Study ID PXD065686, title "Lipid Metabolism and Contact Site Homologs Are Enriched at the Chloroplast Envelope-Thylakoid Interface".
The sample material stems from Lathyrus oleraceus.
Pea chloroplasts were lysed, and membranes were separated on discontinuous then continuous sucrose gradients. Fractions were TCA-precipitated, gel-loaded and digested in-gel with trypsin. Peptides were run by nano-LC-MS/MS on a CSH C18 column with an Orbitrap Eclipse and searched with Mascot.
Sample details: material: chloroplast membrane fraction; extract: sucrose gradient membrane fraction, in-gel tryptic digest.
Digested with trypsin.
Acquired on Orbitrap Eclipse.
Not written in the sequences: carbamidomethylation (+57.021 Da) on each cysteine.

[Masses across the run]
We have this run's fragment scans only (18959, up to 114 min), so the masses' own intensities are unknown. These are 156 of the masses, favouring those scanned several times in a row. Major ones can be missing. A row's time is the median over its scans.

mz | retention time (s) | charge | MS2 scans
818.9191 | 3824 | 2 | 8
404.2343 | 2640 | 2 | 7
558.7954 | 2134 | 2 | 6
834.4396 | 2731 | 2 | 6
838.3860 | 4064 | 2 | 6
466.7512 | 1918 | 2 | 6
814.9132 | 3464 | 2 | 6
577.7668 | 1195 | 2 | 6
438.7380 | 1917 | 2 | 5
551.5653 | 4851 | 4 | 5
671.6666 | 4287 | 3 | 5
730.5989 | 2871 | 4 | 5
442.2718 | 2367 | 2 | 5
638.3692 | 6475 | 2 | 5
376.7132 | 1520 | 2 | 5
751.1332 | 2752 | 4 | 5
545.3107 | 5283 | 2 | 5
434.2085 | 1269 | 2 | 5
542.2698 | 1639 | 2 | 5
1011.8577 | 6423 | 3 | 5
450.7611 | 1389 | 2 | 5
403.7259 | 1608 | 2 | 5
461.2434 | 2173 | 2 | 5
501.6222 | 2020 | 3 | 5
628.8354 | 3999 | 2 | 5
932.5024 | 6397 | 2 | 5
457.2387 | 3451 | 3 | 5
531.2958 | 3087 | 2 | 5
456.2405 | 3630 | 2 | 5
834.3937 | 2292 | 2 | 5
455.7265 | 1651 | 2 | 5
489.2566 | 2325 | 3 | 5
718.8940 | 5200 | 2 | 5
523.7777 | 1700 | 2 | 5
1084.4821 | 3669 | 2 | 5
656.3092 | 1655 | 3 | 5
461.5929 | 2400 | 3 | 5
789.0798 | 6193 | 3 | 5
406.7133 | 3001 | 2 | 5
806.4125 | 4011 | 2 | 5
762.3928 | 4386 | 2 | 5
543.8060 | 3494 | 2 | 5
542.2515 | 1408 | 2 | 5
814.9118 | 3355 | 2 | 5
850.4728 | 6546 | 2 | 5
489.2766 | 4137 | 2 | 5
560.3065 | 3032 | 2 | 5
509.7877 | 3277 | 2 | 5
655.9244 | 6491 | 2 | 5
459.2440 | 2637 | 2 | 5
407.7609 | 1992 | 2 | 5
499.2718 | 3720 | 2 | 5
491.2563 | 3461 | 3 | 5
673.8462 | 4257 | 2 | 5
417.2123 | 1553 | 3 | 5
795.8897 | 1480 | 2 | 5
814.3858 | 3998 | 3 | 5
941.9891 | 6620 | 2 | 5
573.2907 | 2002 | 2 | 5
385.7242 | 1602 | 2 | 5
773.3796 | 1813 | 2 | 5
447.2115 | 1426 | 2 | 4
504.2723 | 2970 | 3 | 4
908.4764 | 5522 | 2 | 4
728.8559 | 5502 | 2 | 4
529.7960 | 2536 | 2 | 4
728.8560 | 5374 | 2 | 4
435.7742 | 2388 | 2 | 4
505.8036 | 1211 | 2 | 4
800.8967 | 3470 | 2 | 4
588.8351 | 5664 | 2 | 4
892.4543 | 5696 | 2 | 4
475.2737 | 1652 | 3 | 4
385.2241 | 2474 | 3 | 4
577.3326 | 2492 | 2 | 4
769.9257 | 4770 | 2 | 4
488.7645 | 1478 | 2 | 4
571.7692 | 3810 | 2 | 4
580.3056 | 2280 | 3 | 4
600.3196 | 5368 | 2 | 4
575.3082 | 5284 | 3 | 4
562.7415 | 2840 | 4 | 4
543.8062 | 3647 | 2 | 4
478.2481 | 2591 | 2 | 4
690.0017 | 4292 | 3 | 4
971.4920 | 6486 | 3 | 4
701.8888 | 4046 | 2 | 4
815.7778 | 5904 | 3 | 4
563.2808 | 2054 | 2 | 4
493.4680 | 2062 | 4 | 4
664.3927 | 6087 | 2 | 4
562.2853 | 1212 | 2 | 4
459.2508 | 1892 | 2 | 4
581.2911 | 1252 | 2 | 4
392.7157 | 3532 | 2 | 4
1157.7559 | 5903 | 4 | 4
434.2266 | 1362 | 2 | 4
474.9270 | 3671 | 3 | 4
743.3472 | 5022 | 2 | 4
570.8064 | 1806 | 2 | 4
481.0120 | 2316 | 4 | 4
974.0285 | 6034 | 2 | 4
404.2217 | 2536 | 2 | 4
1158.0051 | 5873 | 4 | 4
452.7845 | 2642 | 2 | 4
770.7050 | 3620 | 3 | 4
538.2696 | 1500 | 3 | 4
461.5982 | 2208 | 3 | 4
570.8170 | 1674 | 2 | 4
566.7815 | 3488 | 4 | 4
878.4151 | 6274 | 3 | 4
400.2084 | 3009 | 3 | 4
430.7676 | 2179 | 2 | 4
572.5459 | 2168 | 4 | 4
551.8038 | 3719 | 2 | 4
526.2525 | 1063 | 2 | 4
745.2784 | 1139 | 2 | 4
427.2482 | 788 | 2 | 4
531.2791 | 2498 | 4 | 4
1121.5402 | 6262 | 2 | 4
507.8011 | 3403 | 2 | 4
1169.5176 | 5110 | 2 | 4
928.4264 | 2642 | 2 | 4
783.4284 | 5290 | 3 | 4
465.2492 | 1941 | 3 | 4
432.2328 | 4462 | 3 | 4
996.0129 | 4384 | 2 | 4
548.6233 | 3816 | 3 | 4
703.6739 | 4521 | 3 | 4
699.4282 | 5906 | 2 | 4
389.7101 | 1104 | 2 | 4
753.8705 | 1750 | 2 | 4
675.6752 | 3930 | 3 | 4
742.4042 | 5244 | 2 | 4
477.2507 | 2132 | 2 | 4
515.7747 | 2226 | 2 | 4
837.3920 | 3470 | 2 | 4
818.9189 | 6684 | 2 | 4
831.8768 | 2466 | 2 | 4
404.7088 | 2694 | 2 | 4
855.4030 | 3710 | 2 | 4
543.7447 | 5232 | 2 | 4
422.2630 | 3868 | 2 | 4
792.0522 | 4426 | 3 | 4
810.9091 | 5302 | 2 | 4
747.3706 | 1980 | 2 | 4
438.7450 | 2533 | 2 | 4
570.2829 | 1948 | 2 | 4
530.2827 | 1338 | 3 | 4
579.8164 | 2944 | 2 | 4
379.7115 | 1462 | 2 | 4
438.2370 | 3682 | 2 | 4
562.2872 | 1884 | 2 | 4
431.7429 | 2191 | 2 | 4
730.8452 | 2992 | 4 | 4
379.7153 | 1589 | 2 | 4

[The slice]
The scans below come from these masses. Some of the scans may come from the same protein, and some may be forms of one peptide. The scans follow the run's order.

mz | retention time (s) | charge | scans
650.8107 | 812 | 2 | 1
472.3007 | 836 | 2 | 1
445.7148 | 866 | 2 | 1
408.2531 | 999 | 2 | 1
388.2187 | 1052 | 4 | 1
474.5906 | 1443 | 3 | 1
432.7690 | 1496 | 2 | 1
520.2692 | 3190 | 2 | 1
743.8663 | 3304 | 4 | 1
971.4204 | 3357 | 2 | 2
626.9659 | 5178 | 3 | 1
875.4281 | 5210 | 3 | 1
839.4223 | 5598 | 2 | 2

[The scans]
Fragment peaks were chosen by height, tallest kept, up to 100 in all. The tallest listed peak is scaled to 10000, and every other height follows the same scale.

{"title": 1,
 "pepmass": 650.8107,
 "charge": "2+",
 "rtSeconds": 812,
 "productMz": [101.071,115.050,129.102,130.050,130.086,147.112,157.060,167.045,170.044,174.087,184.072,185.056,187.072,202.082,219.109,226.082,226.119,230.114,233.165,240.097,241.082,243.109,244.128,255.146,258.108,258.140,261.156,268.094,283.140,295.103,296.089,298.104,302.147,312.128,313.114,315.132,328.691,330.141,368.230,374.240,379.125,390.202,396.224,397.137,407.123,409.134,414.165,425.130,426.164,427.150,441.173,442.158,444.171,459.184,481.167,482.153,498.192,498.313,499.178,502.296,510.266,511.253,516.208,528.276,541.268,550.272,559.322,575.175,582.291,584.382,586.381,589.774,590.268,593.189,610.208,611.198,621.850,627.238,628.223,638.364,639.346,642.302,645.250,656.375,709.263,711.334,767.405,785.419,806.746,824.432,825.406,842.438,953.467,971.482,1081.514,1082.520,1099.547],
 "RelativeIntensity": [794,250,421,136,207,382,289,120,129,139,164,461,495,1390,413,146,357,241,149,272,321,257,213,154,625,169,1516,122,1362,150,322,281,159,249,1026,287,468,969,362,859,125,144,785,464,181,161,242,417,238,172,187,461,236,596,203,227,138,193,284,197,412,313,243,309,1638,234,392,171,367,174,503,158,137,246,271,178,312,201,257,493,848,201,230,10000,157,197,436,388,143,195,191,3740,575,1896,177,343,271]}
Sequences that fit:
1. SNQEGEPGQINK (near certain)
Protein: Large ribosomal subunit protein uL24c (RPL24, P11893)
Fragment assignments:
147.112: y1
261.156: y2
374.240: y3
502.296: y4
559.322: y5
656.375: y6
328.691: y6++
785.419: y7
842.438: y8
971.482: y9
1099.547: y10
550.272: y10++
202.082: b2
330.141: b3
459.184: b4
516.208: b5
645.250: b6
129.102: y1-H2O
130.086: y1-NH3
244.128: y2-NH3
639.346: y6-NH3
767.405: y7-H2O
824.432: y8-H2O
825.406: y8-NH3
953.467: y9-H2O
1081.514: y10-H2O
1082.520: y10-NH3
541.268: y10-H2O++
184.072: b2-H2O
185.056: b2-NH3
312.128: b3-H2O
313.114: b3-NH3
441.173: b4-H2O
442.158: b4-NH3
498.192: b5-H2O
499.178: b5-NH3
627.238: b6-H2O
628.223: b6-NH3
174.087: a2
302.147: a3
642.302: precursor-NH3++
187.072: internal-EG
230.114: internal-QE-CO
240.097: internal-QE-H2O
243.109: internal-NQ
258.108: internal-QE
283.140: internal-PGQ
315.132: internal-QEG
396.224: internal-PGQI
444.171: internal-QEGE
510.266: internal-PGQIN
101.071: Imm-Q

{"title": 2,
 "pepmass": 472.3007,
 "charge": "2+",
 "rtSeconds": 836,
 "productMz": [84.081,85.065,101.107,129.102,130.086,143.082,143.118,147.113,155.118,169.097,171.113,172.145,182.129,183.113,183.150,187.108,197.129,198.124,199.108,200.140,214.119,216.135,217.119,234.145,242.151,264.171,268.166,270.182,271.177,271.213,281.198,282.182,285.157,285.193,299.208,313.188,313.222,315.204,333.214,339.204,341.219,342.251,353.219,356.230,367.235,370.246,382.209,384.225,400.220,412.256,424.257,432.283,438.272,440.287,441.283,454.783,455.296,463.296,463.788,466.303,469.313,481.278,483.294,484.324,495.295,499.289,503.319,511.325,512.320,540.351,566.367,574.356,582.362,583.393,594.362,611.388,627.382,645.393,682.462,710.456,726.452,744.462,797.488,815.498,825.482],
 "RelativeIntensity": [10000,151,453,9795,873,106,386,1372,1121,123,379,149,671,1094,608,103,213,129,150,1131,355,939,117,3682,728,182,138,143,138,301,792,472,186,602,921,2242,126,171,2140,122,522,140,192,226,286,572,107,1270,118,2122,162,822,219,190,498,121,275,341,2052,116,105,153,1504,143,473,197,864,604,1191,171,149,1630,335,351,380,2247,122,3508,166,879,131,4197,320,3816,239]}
Sequences that fit:
1. KAVAAAVVSK (near certain)
Protein: Dihydrolipoamide acetyltransferase component of pyruvate dehydrogenase complex (KIW84_065047, A0A9D5A927)
Fragment assignments:
147.113: y1
234.145: y2
333.214: y3
432.283: y4
503.319: y5
574.356: y6
645.393: y7
744.462: y8
815.498: y9
200.140: b2
299.208: b3
370.246: b4
441.283: b5
512.320: b6
611.388: b7
710.456: b8
797.488: b9
129.102: y1-H2O
130.086: y1-NH3
216.135: y2-H2O
217.119: y2-NH3
315.204: y3-H2O
627.382: y7-H2O
726.452: y8-H2O
182.129: b2-H2O
183.113: b2-NH3
281.198: b3-H2O
282.182: b3-NH3
353.219: b4-NH3
424.257: b5-NH3
495.295: b6-NH3
594.362: b7-NH3
101.107: a1
172.145: a2
271.213: a3
342.251: a4
484.324: a6
583.393: a7
682.462: a8
463.296: precursor-H2O++
463.788: precursor-NH3++
143.082: internal-AA
143.118: internal-AV-CO
169.097: internal-VS-H2O
171.113: internal-AV
187.108: internal-VS
214.119: internal-AAA
242.151: internal-AVA
270.182: internal-AVV
313.188: internal-AVAA
341.219: internal-AAVV
84.081: Imm-K-NH3

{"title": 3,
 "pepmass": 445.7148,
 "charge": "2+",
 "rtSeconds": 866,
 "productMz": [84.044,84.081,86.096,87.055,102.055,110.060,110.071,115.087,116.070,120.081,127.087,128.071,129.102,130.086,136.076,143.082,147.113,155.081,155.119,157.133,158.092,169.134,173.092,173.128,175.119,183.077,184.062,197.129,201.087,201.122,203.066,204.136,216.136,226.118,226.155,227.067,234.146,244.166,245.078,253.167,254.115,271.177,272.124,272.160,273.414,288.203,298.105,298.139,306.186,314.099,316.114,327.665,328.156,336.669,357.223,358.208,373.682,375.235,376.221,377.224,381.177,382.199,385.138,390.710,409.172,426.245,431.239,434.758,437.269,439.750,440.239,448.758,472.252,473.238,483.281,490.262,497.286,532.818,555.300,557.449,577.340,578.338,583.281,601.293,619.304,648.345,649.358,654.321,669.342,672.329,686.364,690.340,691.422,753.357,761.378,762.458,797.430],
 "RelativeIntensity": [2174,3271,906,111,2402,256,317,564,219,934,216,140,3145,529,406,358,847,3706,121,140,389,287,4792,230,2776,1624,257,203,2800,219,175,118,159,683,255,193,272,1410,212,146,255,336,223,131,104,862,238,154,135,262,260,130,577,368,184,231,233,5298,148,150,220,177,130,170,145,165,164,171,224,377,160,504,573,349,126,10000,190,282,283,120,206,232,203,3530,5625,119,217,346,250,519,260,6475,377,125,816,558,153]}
Sequences that fit:
1. EAAEDSLR (near certain)
Protein: Fructokinase-like 1 (KIW84_076637, A0A9D5A3R4)
Fragment assignments:
175.119: y1
288.203: y2
375.235: y3
490.262: y4
619.304: y5
690.340: y6
761.378: y7
201.087: b2
272.124: b3
158.092: y1-NH3
271.177: y2-NH3
357.223: y3-H2O
358.208: y3-NH3
472.252: y4-H2O
473.238: y4-NH3
601.293: y5-H2O
672.329: y6-H2O
336.669: y6-H2O++
183.077: b2-H2O
254.115: b3-H2O
102.055: a1
173.092: a2
115.087: internal-AA-CO
143.082: internal-AA
173.128: internal-SL-CO
201.122: internal-SL
203.066: internal-DS
227.067: internal-ED-H2O
245.078: internal-ED
298.105: internal-AED-H2O
316.114: internal-AED
84.044: Imm-E-H2O
86.096: Imm-L/I

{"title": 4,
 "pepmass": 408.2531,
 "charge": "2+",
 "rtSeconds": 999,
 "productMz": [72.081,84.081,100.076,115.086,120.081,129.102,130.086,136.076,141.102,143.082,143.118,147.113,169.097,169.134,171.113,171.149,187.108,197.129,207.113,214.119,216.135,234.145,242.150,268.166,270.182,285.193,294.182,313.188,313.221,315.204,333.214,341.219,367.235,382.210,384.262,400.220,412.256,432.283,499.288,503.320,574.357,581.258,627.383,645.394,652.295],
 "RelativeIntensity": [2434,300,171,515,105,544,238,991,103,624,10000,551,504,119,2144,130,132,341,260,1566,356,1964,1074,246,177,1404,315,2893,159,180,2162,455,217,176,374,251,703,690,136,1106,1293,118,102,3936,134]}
Relative to scan 2, this peptide measures about 128.10 Da lighter. Recurring here: scan 2's y1, y2, y3, y4, y5, y6 and y7. Shifted by that mass: that scan's b3 to 171.113 (b2 here), b4 to 242.150 (b3 here), b5 to 313.188 (b4 here).
Sequences that fit:
1. AVAAAVVSK (near certain)
Protein: Dihydrolipoamide acetyltransferase component of pyruvate dehydrogenase complex (KIW84_065047, A0A9D5A927)
Fragment assignments:
147.113: y1
234.145: y2
333.214: y3
432.283: y4
503.320: y5
574.357: y6
645.394: y7
171.113: b2
242.150: b3
313.188: b4
129.102: y1-H2O
130.086: y1-NH3
216.135: y2-H2O
315.204: y3-H2O
627.383: y7-H2O
143.118: a2
285.193: a4
115.086: internal-AA-CO
143.082: internal-AA
169.097: internal-VS-H2O
187.108: internal-VS
214.119: internal-AAA
270.182: internal-AVV
341.219: internal-AAVV
72.081: Imm-V
84.081: Imm-K-NH3

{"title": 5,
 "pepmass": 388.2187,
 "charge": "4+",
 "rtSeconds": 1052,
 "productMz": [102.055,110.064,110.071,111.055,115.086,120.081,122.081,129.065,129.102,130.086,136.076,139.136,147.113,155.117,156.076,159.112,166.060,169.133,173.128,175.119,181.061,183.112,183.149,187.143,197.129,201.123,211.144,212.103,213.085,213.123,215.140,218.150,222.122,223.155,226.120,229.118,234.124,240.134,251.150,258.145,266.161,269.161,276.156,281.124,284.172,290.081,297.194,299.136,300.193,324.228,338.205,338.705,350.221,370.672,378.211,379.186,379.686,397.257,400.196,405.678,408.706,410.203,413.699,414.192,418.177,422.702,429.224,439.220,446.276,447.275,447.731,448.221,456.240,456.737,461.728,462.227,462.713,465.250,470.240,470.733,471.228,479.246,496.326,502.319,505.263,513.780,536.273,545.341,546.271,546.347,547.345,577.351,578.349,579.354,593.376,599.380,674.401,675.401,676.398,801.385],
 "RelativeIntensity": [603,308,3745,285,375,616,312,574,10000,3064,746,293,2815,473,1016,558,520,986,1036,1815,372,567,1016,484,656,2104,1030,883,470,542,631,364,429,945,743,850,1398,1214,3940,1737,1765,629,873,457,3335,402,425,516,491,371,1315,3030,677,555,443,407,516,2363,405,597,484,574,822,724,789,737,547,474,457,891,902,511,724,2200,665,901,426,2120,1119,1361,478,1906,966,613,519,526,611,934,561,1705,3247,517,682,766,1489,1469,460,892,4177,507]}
Sequences that fit:
1. KECKPNSLPVLHK (near certain)
Protein: Large ribosomal subunit protein uL24c (RPL24, P11893)
Fragment assignments:
147.113: y1
284.172: y2
397.257: y3
496.326: y4
593.376: y5
297.194: y5++
258.145: b2
418.177: b3
546.271: b4
379.186: b6++
422.702: b7++
479.246: b8++
129.102: y1-H2O
130.086: y1-NH3
266.161: y2-H2O
240.134: b2-H2O
370.672: b6-NH3++
413.699: b7-H2O++
414.192: b7-NH3++
470.240: b8-H2O++
470.733: b8-NH3++
281.124: internal-PNS-H2O
299.136: internal-PNS
350.221: internal-VLH
102.055: Imm-E
110.071: Imm-H

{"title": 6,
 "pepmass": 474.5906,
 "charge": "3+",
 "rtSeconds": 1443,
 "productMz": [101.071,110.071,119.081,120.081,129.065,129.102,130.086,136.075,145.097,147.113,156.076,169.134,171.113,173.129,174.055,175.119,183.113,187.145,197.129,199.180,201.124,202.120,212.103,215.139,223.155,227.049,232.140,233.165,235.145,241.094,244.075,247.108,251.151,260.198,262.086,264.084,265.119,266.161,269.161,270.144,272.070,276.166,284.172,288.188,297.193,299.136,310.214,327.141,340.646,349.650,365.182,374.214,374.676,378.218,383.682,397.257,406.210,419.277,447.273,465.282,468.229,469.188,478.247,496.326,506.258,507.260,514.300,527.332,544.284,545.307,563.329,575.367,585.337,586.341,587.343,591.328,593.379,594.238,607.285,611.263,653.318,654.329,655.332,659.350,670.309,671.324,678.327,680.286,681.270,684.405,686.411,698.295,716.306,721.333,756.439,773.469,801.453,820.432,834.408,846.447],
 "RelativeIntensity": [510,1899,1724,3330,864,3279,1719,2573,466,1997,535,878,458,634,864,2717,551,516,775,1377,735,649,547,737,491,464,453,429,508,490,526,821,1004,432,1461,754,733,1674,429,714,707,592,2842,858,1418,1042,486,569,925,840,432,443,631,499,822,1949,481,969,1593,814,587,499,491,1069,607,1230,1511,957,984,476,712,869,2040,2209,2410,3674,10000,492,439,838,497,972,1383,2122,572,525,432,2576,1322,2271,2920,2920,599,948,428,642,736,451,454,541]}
Against scan 5, this peptide measures about 128.10 Da lighter. The peaks in common include scan 5's y1, y2, y3, y4, y5 and y5++.
Sequences that fit:
1. ECKPNSLPVLHK (near certain)
Protein: Large ribosomal subunit protein uL24c (RPL24, P11893)
Fragment assignments:
147.113: y1
284.172: y2
397.257: y3
496.326: y4
593.379: y5
297.193: y5++
716.306: b6
129.102: y1-H2O
130.086: y1-NH3
266.161: y2-H2O
272.070: b2-H2O
611.263: b5-H2O
698.295: b6-H2O
349.650: b6-H2O++
262.086: a2
299.136: internal-PNS
310.214: internal-LPV
447.273: internal-PVLH
110.071: Imm-H

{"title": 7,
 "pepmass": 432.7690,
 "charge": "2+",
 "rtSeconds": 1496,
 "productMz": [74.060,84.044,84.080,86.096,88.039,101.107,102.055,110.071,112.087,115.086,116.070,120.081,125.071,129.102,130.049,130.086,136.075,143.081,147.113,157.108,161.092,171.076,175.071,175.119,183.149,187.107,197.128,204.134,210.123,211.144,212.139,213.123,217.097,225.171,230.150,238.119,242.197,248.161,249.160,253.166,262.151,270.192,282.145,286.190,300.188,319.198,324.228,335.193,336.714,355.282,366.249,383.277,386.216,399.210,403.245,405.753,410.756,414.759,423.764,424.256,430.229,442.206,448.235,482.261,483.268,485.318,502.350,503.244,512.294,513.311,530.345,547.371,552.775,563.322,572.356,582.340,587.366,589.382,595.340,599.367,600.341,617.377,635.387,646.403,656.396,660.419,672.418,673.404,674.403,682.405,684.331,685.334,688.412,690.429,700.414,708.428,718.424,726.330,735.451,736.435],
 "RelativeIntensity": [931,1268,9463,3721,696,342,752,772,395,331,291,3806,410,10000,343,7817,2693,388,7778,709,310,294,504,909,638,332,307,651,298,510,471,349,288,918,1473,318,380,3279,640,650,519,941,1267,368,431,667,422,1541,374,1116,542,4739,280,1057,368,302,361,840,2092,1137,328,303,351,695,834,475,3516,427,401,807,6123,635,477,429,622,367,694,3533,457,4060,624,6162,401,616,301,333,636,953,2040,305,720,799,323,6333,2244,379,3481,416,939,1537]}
Sequences that fit:
1. RLLFSTK (near certain)
Protein: Photosystem I reaction center subunit VIII (psaI, P17227)
Fragment assignments:
147.113: y1
248.161: y2
335.193: y3
482.261: y4
595.340: y5
708.428: y6
270.192: b2
383.277: b3
530.345: b4
617.377: b5
718.424: b6
129.102: y1-H2O
130.086: y1-NH3
230.150: y2-H2O
253.166: b2-NH3
366.249: b3-NH3
599.367: b5-H2O
300.188: b5-H2O++
700.414: b6-H2O
242.197: a2
355.282: a3
502.350: a4
589.382: a5
690.429: a6
423.764: precursor-H2O++
424.256: precursor-NH3++
74.060: Imm-T
84.080: Imm-K-NH3
86.096: Imm-L/I
101.107: Imm-K
112.087: Imm-R-NH3
120.081: Imm-F

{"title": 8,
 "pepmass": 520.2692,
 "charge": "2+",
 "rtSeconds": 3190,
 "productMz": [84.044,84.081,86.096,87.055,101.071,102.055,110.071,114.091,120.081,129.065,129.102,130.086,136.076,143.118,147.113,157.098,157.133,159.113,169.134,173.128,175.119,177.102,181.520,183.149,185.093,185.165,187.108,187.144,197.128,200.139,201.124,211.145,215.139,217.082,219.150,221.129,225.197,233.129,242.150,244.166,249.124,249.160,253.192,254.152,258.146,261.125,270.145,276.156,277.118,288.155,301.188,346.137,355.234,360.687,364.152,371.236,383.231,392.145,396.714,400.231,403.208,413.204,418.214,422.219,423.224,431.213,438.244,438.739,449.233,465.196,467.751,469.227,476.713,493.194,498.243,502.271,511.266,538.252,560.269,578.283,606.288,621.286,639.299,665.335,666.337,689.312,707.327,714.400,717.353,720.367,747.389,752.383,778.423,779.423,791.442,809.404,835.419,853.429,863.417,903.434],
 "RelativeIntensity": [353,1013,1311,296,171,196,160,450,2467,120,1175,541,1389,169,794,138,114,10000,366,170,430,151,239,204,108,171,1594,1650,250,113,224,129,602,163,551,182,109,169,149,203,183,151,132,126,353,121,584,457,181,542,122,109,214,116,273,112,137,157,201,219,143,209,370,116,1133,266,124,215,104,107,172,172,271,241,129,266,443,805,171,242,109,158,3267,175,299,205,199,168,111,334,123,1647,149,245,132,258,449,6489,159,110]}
Sequences that fit:
1. SVTLTDFEK (near certain)
Protein: Obg-like ATPase 1 (KIW84_044067, A0A9D5ASJ5)
Fragment assignments:
147.113: y1
276.156: y2
423.224: y3
538.252: y4
639.299: y5
752.383: y6
853.429: y7
187.108: b2
288.155: b3
129.102: y1-H2O
130.086: y1-NH3
258.146: y2-H2O
621.286: y5-H2O
835.419: y7-H2O
418.214: y7-H2O++
467.751: y8-H2O++
270.145: b3-H2O
383.231: b4-H2O
159.113: a2
511.266: precursor-H2O++
173.128: internal-VT-CO
187.144: internal-TL-CO
197.128: internal-TL-H2O
201.124: internal-VT
215.139: internal-TL
217.082: internal-TD
249.124: internal-FE-CO
277.118: internal-FE
346.137: internal-TDF-H2O
364.152: internal-TDF
392.145: internal-DFE
431.213: internal-TLTD
493.194: internal-TDFE
84.044: Imm-E-H2O
84.081: Imm-K-NH3
86.096: Imm-L/I
102.055: Imm-E
120.081: Imm-F

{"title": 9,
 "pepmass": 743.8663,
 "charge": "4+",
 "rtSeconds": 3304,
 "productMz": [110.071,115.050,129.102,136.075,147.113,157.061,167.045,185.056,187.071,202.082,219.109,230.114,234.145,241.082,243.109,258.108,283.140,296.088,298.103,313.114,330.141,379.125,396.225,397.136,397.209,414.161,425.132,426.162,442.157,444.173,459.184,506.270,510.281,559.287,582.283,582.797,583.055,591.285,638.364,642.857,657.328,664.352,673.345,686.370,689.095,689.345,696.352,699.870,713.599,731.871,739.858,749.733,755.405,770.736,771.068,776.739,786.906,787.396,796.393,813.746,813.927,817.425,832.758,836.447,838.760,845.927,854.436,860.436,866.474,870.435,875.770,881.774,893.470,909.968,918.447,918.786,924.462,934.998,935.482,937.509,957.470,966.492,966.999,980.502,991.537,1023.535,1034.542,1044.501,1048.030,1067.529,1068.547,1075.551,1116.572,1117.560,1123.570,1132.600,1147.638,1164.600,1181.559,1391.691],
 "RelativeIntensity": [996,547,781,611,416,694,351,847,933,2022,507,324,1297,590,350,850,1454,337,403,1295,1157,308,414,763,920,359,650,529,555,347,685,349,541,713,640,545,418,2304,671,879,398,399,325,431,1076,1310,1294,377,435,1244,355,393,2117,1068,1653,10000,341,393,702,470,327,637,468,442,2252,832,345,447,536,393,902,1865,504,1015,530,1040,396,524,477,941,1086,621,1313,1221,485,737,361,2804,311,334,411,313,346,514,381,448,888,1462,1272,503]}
Relative to scan 1, this peptide measures about 1671.83 Da heavier. Recurring here: that scan's b2, b3, b4 and y1. Moved by the same mass, divided by the ion's charge: scan 1's y6++ to 1164.600 (y21++ here).
Sequences that fit:
1. SNQEGEPGQINKVEAPIHSSNVM(ox)LYSK (near certain)
Protein: Large ribosomal subunit protein uL24c (RPL24, P11893)
Fragment assignments:
147.113: y1
234.145: y2
397.209: y3
657.328: y5
870.435: y7
957.470: y8
1044.501: y9
1181.559: y10
591.285: y10++
1391.691: y12
696.352: y12++
731.871: y13++
796.393: y14++
845.927: y15++
909.968: y16++
966.999: y17++
1023.535: y18++
1164.600: y21++
776.739: y21+++
838.760: y23+++
881.774: y24+++
924.462: y25+++
202.082: b2
330.141: b3
459.184: b4
129.102: y1-H2O
893.470: y8-CH4SO
980.502: y9-CH4SO
1117.560: y10-CH4SO
559.287: y10-CH4SO++
582.283: y10-H2O++
664.352: y12-CH4SO++
699.870: y13-CH4SO++
813.927: y15-CH4SO++
934.998: y17-CH4SO++
991.537: y18-CH4SO++
1132.600: y21-CH4SO++
185.056: b2-NH3
313.114: b3-NH3
442.157: b4-NH3
187.071: internal-EG
230.114: internal-QE-CO
243.109: internal-NQ
258.108: internal-QE
283.140: internal-PGQ
396.225: internal-PGQI
444.173: internal-QEGE
638.364: internal-PGQINK
110.071: Imm-H
136.075: Imm-Y

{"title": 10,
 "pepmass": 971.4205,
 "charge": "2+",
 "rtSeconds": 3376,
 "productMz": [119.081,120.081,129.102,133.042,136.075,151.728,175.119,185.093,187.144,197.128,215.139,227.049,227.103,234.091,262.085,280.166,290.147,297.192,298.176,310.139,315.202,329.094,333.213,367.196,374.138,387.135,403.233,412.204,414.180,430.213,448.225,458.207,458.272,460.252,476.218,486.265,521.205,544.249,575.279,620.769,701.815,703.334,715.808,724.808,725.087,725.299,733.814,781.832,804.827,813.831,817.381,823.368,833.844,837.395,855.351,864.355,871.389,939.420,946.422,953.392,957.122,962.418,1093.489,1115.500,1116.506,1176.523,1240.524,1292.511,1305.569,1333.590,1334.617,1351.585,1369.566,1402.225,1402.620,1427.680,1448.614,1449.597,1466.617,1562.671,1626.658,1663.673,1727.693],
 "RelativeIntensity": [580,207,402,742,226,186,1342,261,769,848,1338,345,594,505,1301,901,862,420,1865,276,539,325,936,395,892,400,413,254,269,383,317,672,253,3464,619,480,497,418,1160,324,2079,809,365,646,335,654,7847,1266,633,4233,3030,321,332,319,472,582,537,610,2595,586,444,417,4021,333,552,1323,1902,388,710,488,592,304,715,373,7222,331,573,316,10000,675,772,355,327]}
Sequences that fit:
1. ITTCPEM(ox)FENQDGLDR (near certain)
Protein: Fructokinase-like 1 (KIW84_076637, A0A9D5A3R4)
Fragment assignments:
175.119: y1
290.147: y2
403.233: y3
460.252: y4
575.279: y5
703.334: y6
817.381: y7
946.422: y8
1093.489: y9
1240.524: y10
620.769: y10++
1369.566: y11
1466.617: y12
733.814: y12++
1626.658: y13
813.831: y13++
1727.693: y14
864.355: y14++
215.139: b2
476.218: b4
1176.523: y10-CH4SO
1305.569: y11-CH4SO
1402.620: y12-CH4SO
1448.614: y12-H2O
1449.597: y12-NH3
701.815: y12-CH4SO++
724.808: y12-H2O++
725.299: y12-NH3++
781.832: y13-CH4SO++
804.827: y13-H2O++
855.351: y14-H2O++
197.128: b2-H2O
298.176: b3-H2O
458.207: b4-H2O
187.144: a2
448.225: a4
939.420: precursor-CH4SO++
962.418: precursor-H2O++
227.103: internal-PE
234.091: internal-TC-CO
262.085: internal-TC
374.138: internal-PEM(ox)
387.135: internal-CPE
521.205: internal-PEM(ox)F
120.081: Imm-F
133.042: Imm-C(cam)

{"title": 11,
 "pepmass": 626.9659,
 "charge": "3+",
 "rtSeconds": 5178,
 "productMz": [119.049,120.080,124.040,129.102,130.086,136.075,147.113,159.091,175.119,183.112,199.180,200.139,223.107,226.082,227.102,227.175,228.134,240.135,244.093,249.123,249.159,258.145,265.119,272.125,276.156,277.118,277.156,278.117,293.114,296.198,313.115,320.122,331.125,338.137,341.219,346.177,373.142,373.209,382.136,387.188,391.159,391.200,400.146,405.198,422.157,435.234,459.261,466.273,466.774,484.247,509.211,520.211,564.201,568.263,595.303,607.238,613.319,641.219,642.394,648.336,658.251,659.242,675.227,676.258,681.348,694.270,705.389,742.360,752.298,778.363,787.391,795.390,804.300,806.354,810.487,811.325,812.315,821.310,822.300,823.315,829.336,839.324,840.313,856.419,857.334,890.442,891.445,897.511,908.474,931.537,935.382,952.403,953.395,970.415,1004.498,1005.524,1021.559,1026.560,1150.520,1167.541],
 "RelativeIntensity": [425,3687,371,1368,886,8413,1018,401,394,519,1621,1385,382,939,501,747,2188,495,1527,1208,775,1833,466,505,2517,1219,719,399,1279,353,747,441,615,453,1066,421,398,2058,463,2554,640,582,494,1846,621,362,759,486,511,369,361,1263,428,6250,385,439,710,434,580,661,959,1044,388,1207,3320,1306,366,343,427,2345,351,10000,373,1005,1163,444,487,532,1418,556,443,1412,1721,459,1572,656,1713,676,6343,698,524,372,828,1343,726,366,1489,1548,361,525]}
Sequences that fit: not identified
Seems to contain ions of: FENESSYLLNLYEEK [z=3] - y1 147.113, y2 276.156, b2 277.118, b3 391.159, y3 405.198, y4 568.263, b5 607.238, y5 681.348, b6 694.270, y6 795.390, b7 857.334, y7 908.474, b8 970.415, y8 1021.559

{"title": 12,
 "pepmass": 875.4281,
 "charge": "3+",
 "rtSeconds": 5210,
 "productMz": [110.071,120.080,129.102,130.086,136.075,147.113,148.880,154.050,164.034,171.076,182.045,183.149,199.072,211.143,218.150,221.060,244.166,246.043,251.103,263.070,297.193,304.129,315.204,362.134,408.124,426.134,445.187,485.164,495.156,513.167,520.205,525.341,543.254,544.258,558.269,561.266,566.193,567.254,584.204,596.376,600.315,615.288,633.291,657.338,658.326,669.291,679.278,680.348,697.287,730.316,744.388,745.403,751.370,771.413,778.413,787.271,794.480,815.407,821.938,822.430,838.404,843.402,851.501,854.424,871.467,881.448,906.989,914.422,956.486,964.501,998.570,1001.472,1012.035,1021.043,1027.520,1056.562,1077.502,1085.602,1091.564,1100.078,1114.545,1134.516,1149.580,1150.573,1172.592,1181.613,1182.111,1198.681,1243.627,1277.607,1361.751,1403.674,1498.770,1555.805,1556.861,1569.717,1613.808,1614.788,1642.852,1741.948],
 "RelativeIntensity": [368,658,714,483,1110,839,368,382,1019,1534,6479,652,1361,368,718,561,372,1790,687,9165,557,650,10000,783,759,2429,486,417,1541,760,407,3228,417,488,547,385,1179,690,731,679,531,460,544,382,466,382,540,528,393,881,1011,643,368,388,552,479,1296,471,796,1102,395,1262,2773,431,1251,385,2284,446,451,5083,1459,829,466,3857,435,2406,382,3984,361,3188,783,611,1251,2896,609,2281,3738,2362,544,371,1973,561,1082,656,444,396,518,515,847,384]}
Sequences that fit: not identified

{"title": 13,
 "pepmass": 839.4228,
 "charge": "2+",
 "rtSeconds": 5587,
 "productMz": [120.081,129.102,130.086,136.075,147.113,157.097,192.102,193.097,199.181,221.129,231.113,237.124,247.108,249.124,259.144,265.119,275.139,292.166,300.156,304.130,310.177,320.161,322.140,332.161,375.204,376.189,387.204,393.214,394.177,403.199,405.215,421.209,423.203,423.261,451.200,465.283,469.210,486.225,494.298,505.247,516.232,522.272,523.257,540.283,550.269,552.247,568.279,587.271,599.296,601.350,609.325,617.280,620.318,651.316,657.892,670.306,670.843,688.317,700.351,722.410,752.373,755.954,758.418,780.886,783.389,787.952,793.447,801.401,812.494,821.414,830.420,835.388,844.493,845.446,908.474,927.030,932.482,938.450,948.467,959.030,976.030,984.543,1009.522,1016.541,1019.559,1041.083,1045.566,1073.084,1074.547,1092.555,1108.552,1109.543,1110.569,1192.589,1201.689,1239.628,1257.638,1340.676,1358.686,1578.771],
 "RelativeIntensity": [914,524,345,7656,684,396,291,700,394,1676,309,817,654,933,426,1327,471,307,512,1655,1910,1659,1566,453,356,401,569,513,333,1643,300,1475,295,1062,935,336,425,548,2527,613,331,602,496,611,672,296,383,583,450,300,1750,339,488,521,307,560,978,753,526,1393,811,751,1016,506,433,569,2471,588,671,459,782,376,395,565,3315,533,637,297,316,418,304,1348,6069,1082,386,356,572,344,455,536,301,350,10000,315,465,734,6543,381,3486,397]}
Sequences that fit:
1. VGYTFTTDALDALYK (near certain)
Protein: Dihydrolipoamide acetyltransferase component of pyruvate dehydrogenase complex (KIW84_065047, A0A9D5A927)
Fragment assignments:
147.113: y1
310.177: y2
423.261: y3
494.298: y4
609.325: y5
722.410: y6
793.447: y7
908.474: y8
1009.522: y9
1110.569: y10
1257.638: y11
1358.686: y12
1578.771: y14
157.097: b2
320.161: b3
421.209: b4
568.279: b5
130.086: y1-NH3
1092.555: y10-H2O
1239.628: y11-H2O
620.318: y11-H2O++
1340.676: y12-H2O
670.843: y12-H2O++
780.886: y14-H2O++
403.199: b4-H2O
550.269: b5-H2O
651.316: b6-H2O
129.102: a2
292.166: a3
393.214: a4
540.283: a5
830.420: precursor-H2O++
221.129: internal-TF-CO
231.113: internal-TF-H2O
237.124: internal-YT-CO
247.108: internal-YT-H2O
249.124: internal-TF
265.119: internal-YT
300.156: internal-DAL
304.130: internal-GYT-H2O
322.140: internal-GYT
469.210: internal-GYTF
120.081: Imm-F
136.075: Imm-Y

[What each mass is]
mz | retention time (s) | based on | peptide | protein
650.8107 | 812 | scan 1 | SNQEGEPGQINK | RPL24
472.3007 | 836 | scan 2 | KAVAAAVVSK | Dihydrolipoamide acetyltransferase component of pyruvate dehydrogenase complex (A0A9D5A927)
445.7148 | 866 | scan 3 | EAAEDSLR | Fructokinase-like 1 (A0A9D5A3R4)
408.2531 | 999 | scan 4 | AVAAAVVSK | Dihydrolipoamide acetyltransferase component of pyruvate dehydrogenase complex (A0A9D5A927)
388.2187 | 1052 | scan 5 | KECKPNSLPVLHK | RPL24
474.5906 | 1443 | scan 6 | ECKPNSLPVLHK | RPL24
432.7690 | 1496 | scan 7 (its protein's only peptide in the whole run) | RLLFSTK | psaI (rests on one peptide)
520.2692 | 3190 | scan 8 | SVTLTDFEK | Obg-like ATPase 1 (A0A9D5ASJ5)
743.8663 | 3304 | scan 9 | SNQEGEPGQINKVEAPIHSSNVM(ox)LYSK | RPL24
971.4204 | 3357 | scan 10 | ITTCPEM(ox)FENQDGLDR | Fructokinase-like 1 (A0A9D5A3R4)
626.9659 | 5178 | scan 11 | no label | -
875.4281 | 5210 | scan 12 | no label | -
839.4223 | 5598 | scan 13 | VGYTFTTDALDALYK | Dihydrolipoamide acetyltransferase component of pyruvate dehydrogenase complex (A0A9D5A927)

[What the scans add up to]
- Scans 1, 5, 6 and 9: 4 peptides of Large ribosomal subunit protein uL24c (RPL24, P11893). These scans cover residues 58-70 and 117-143 of its 194 residues.
- Scans 2, 4 and 13: 3 peptides of Dihydrolipoamide acetyltransferase component of pyruvate dehydrogenase complex (KIW84_065047, A0A9D5A927). These scans cover residues 161-170 and 272-286 of its 466 residues.
- Scans 3 and 10: 2 peptides of Fructokinase-like 1 (KIW84_076637, A0A9D5A3R4). These scans cover residues 216-223 and 408-423 of its 464 residues.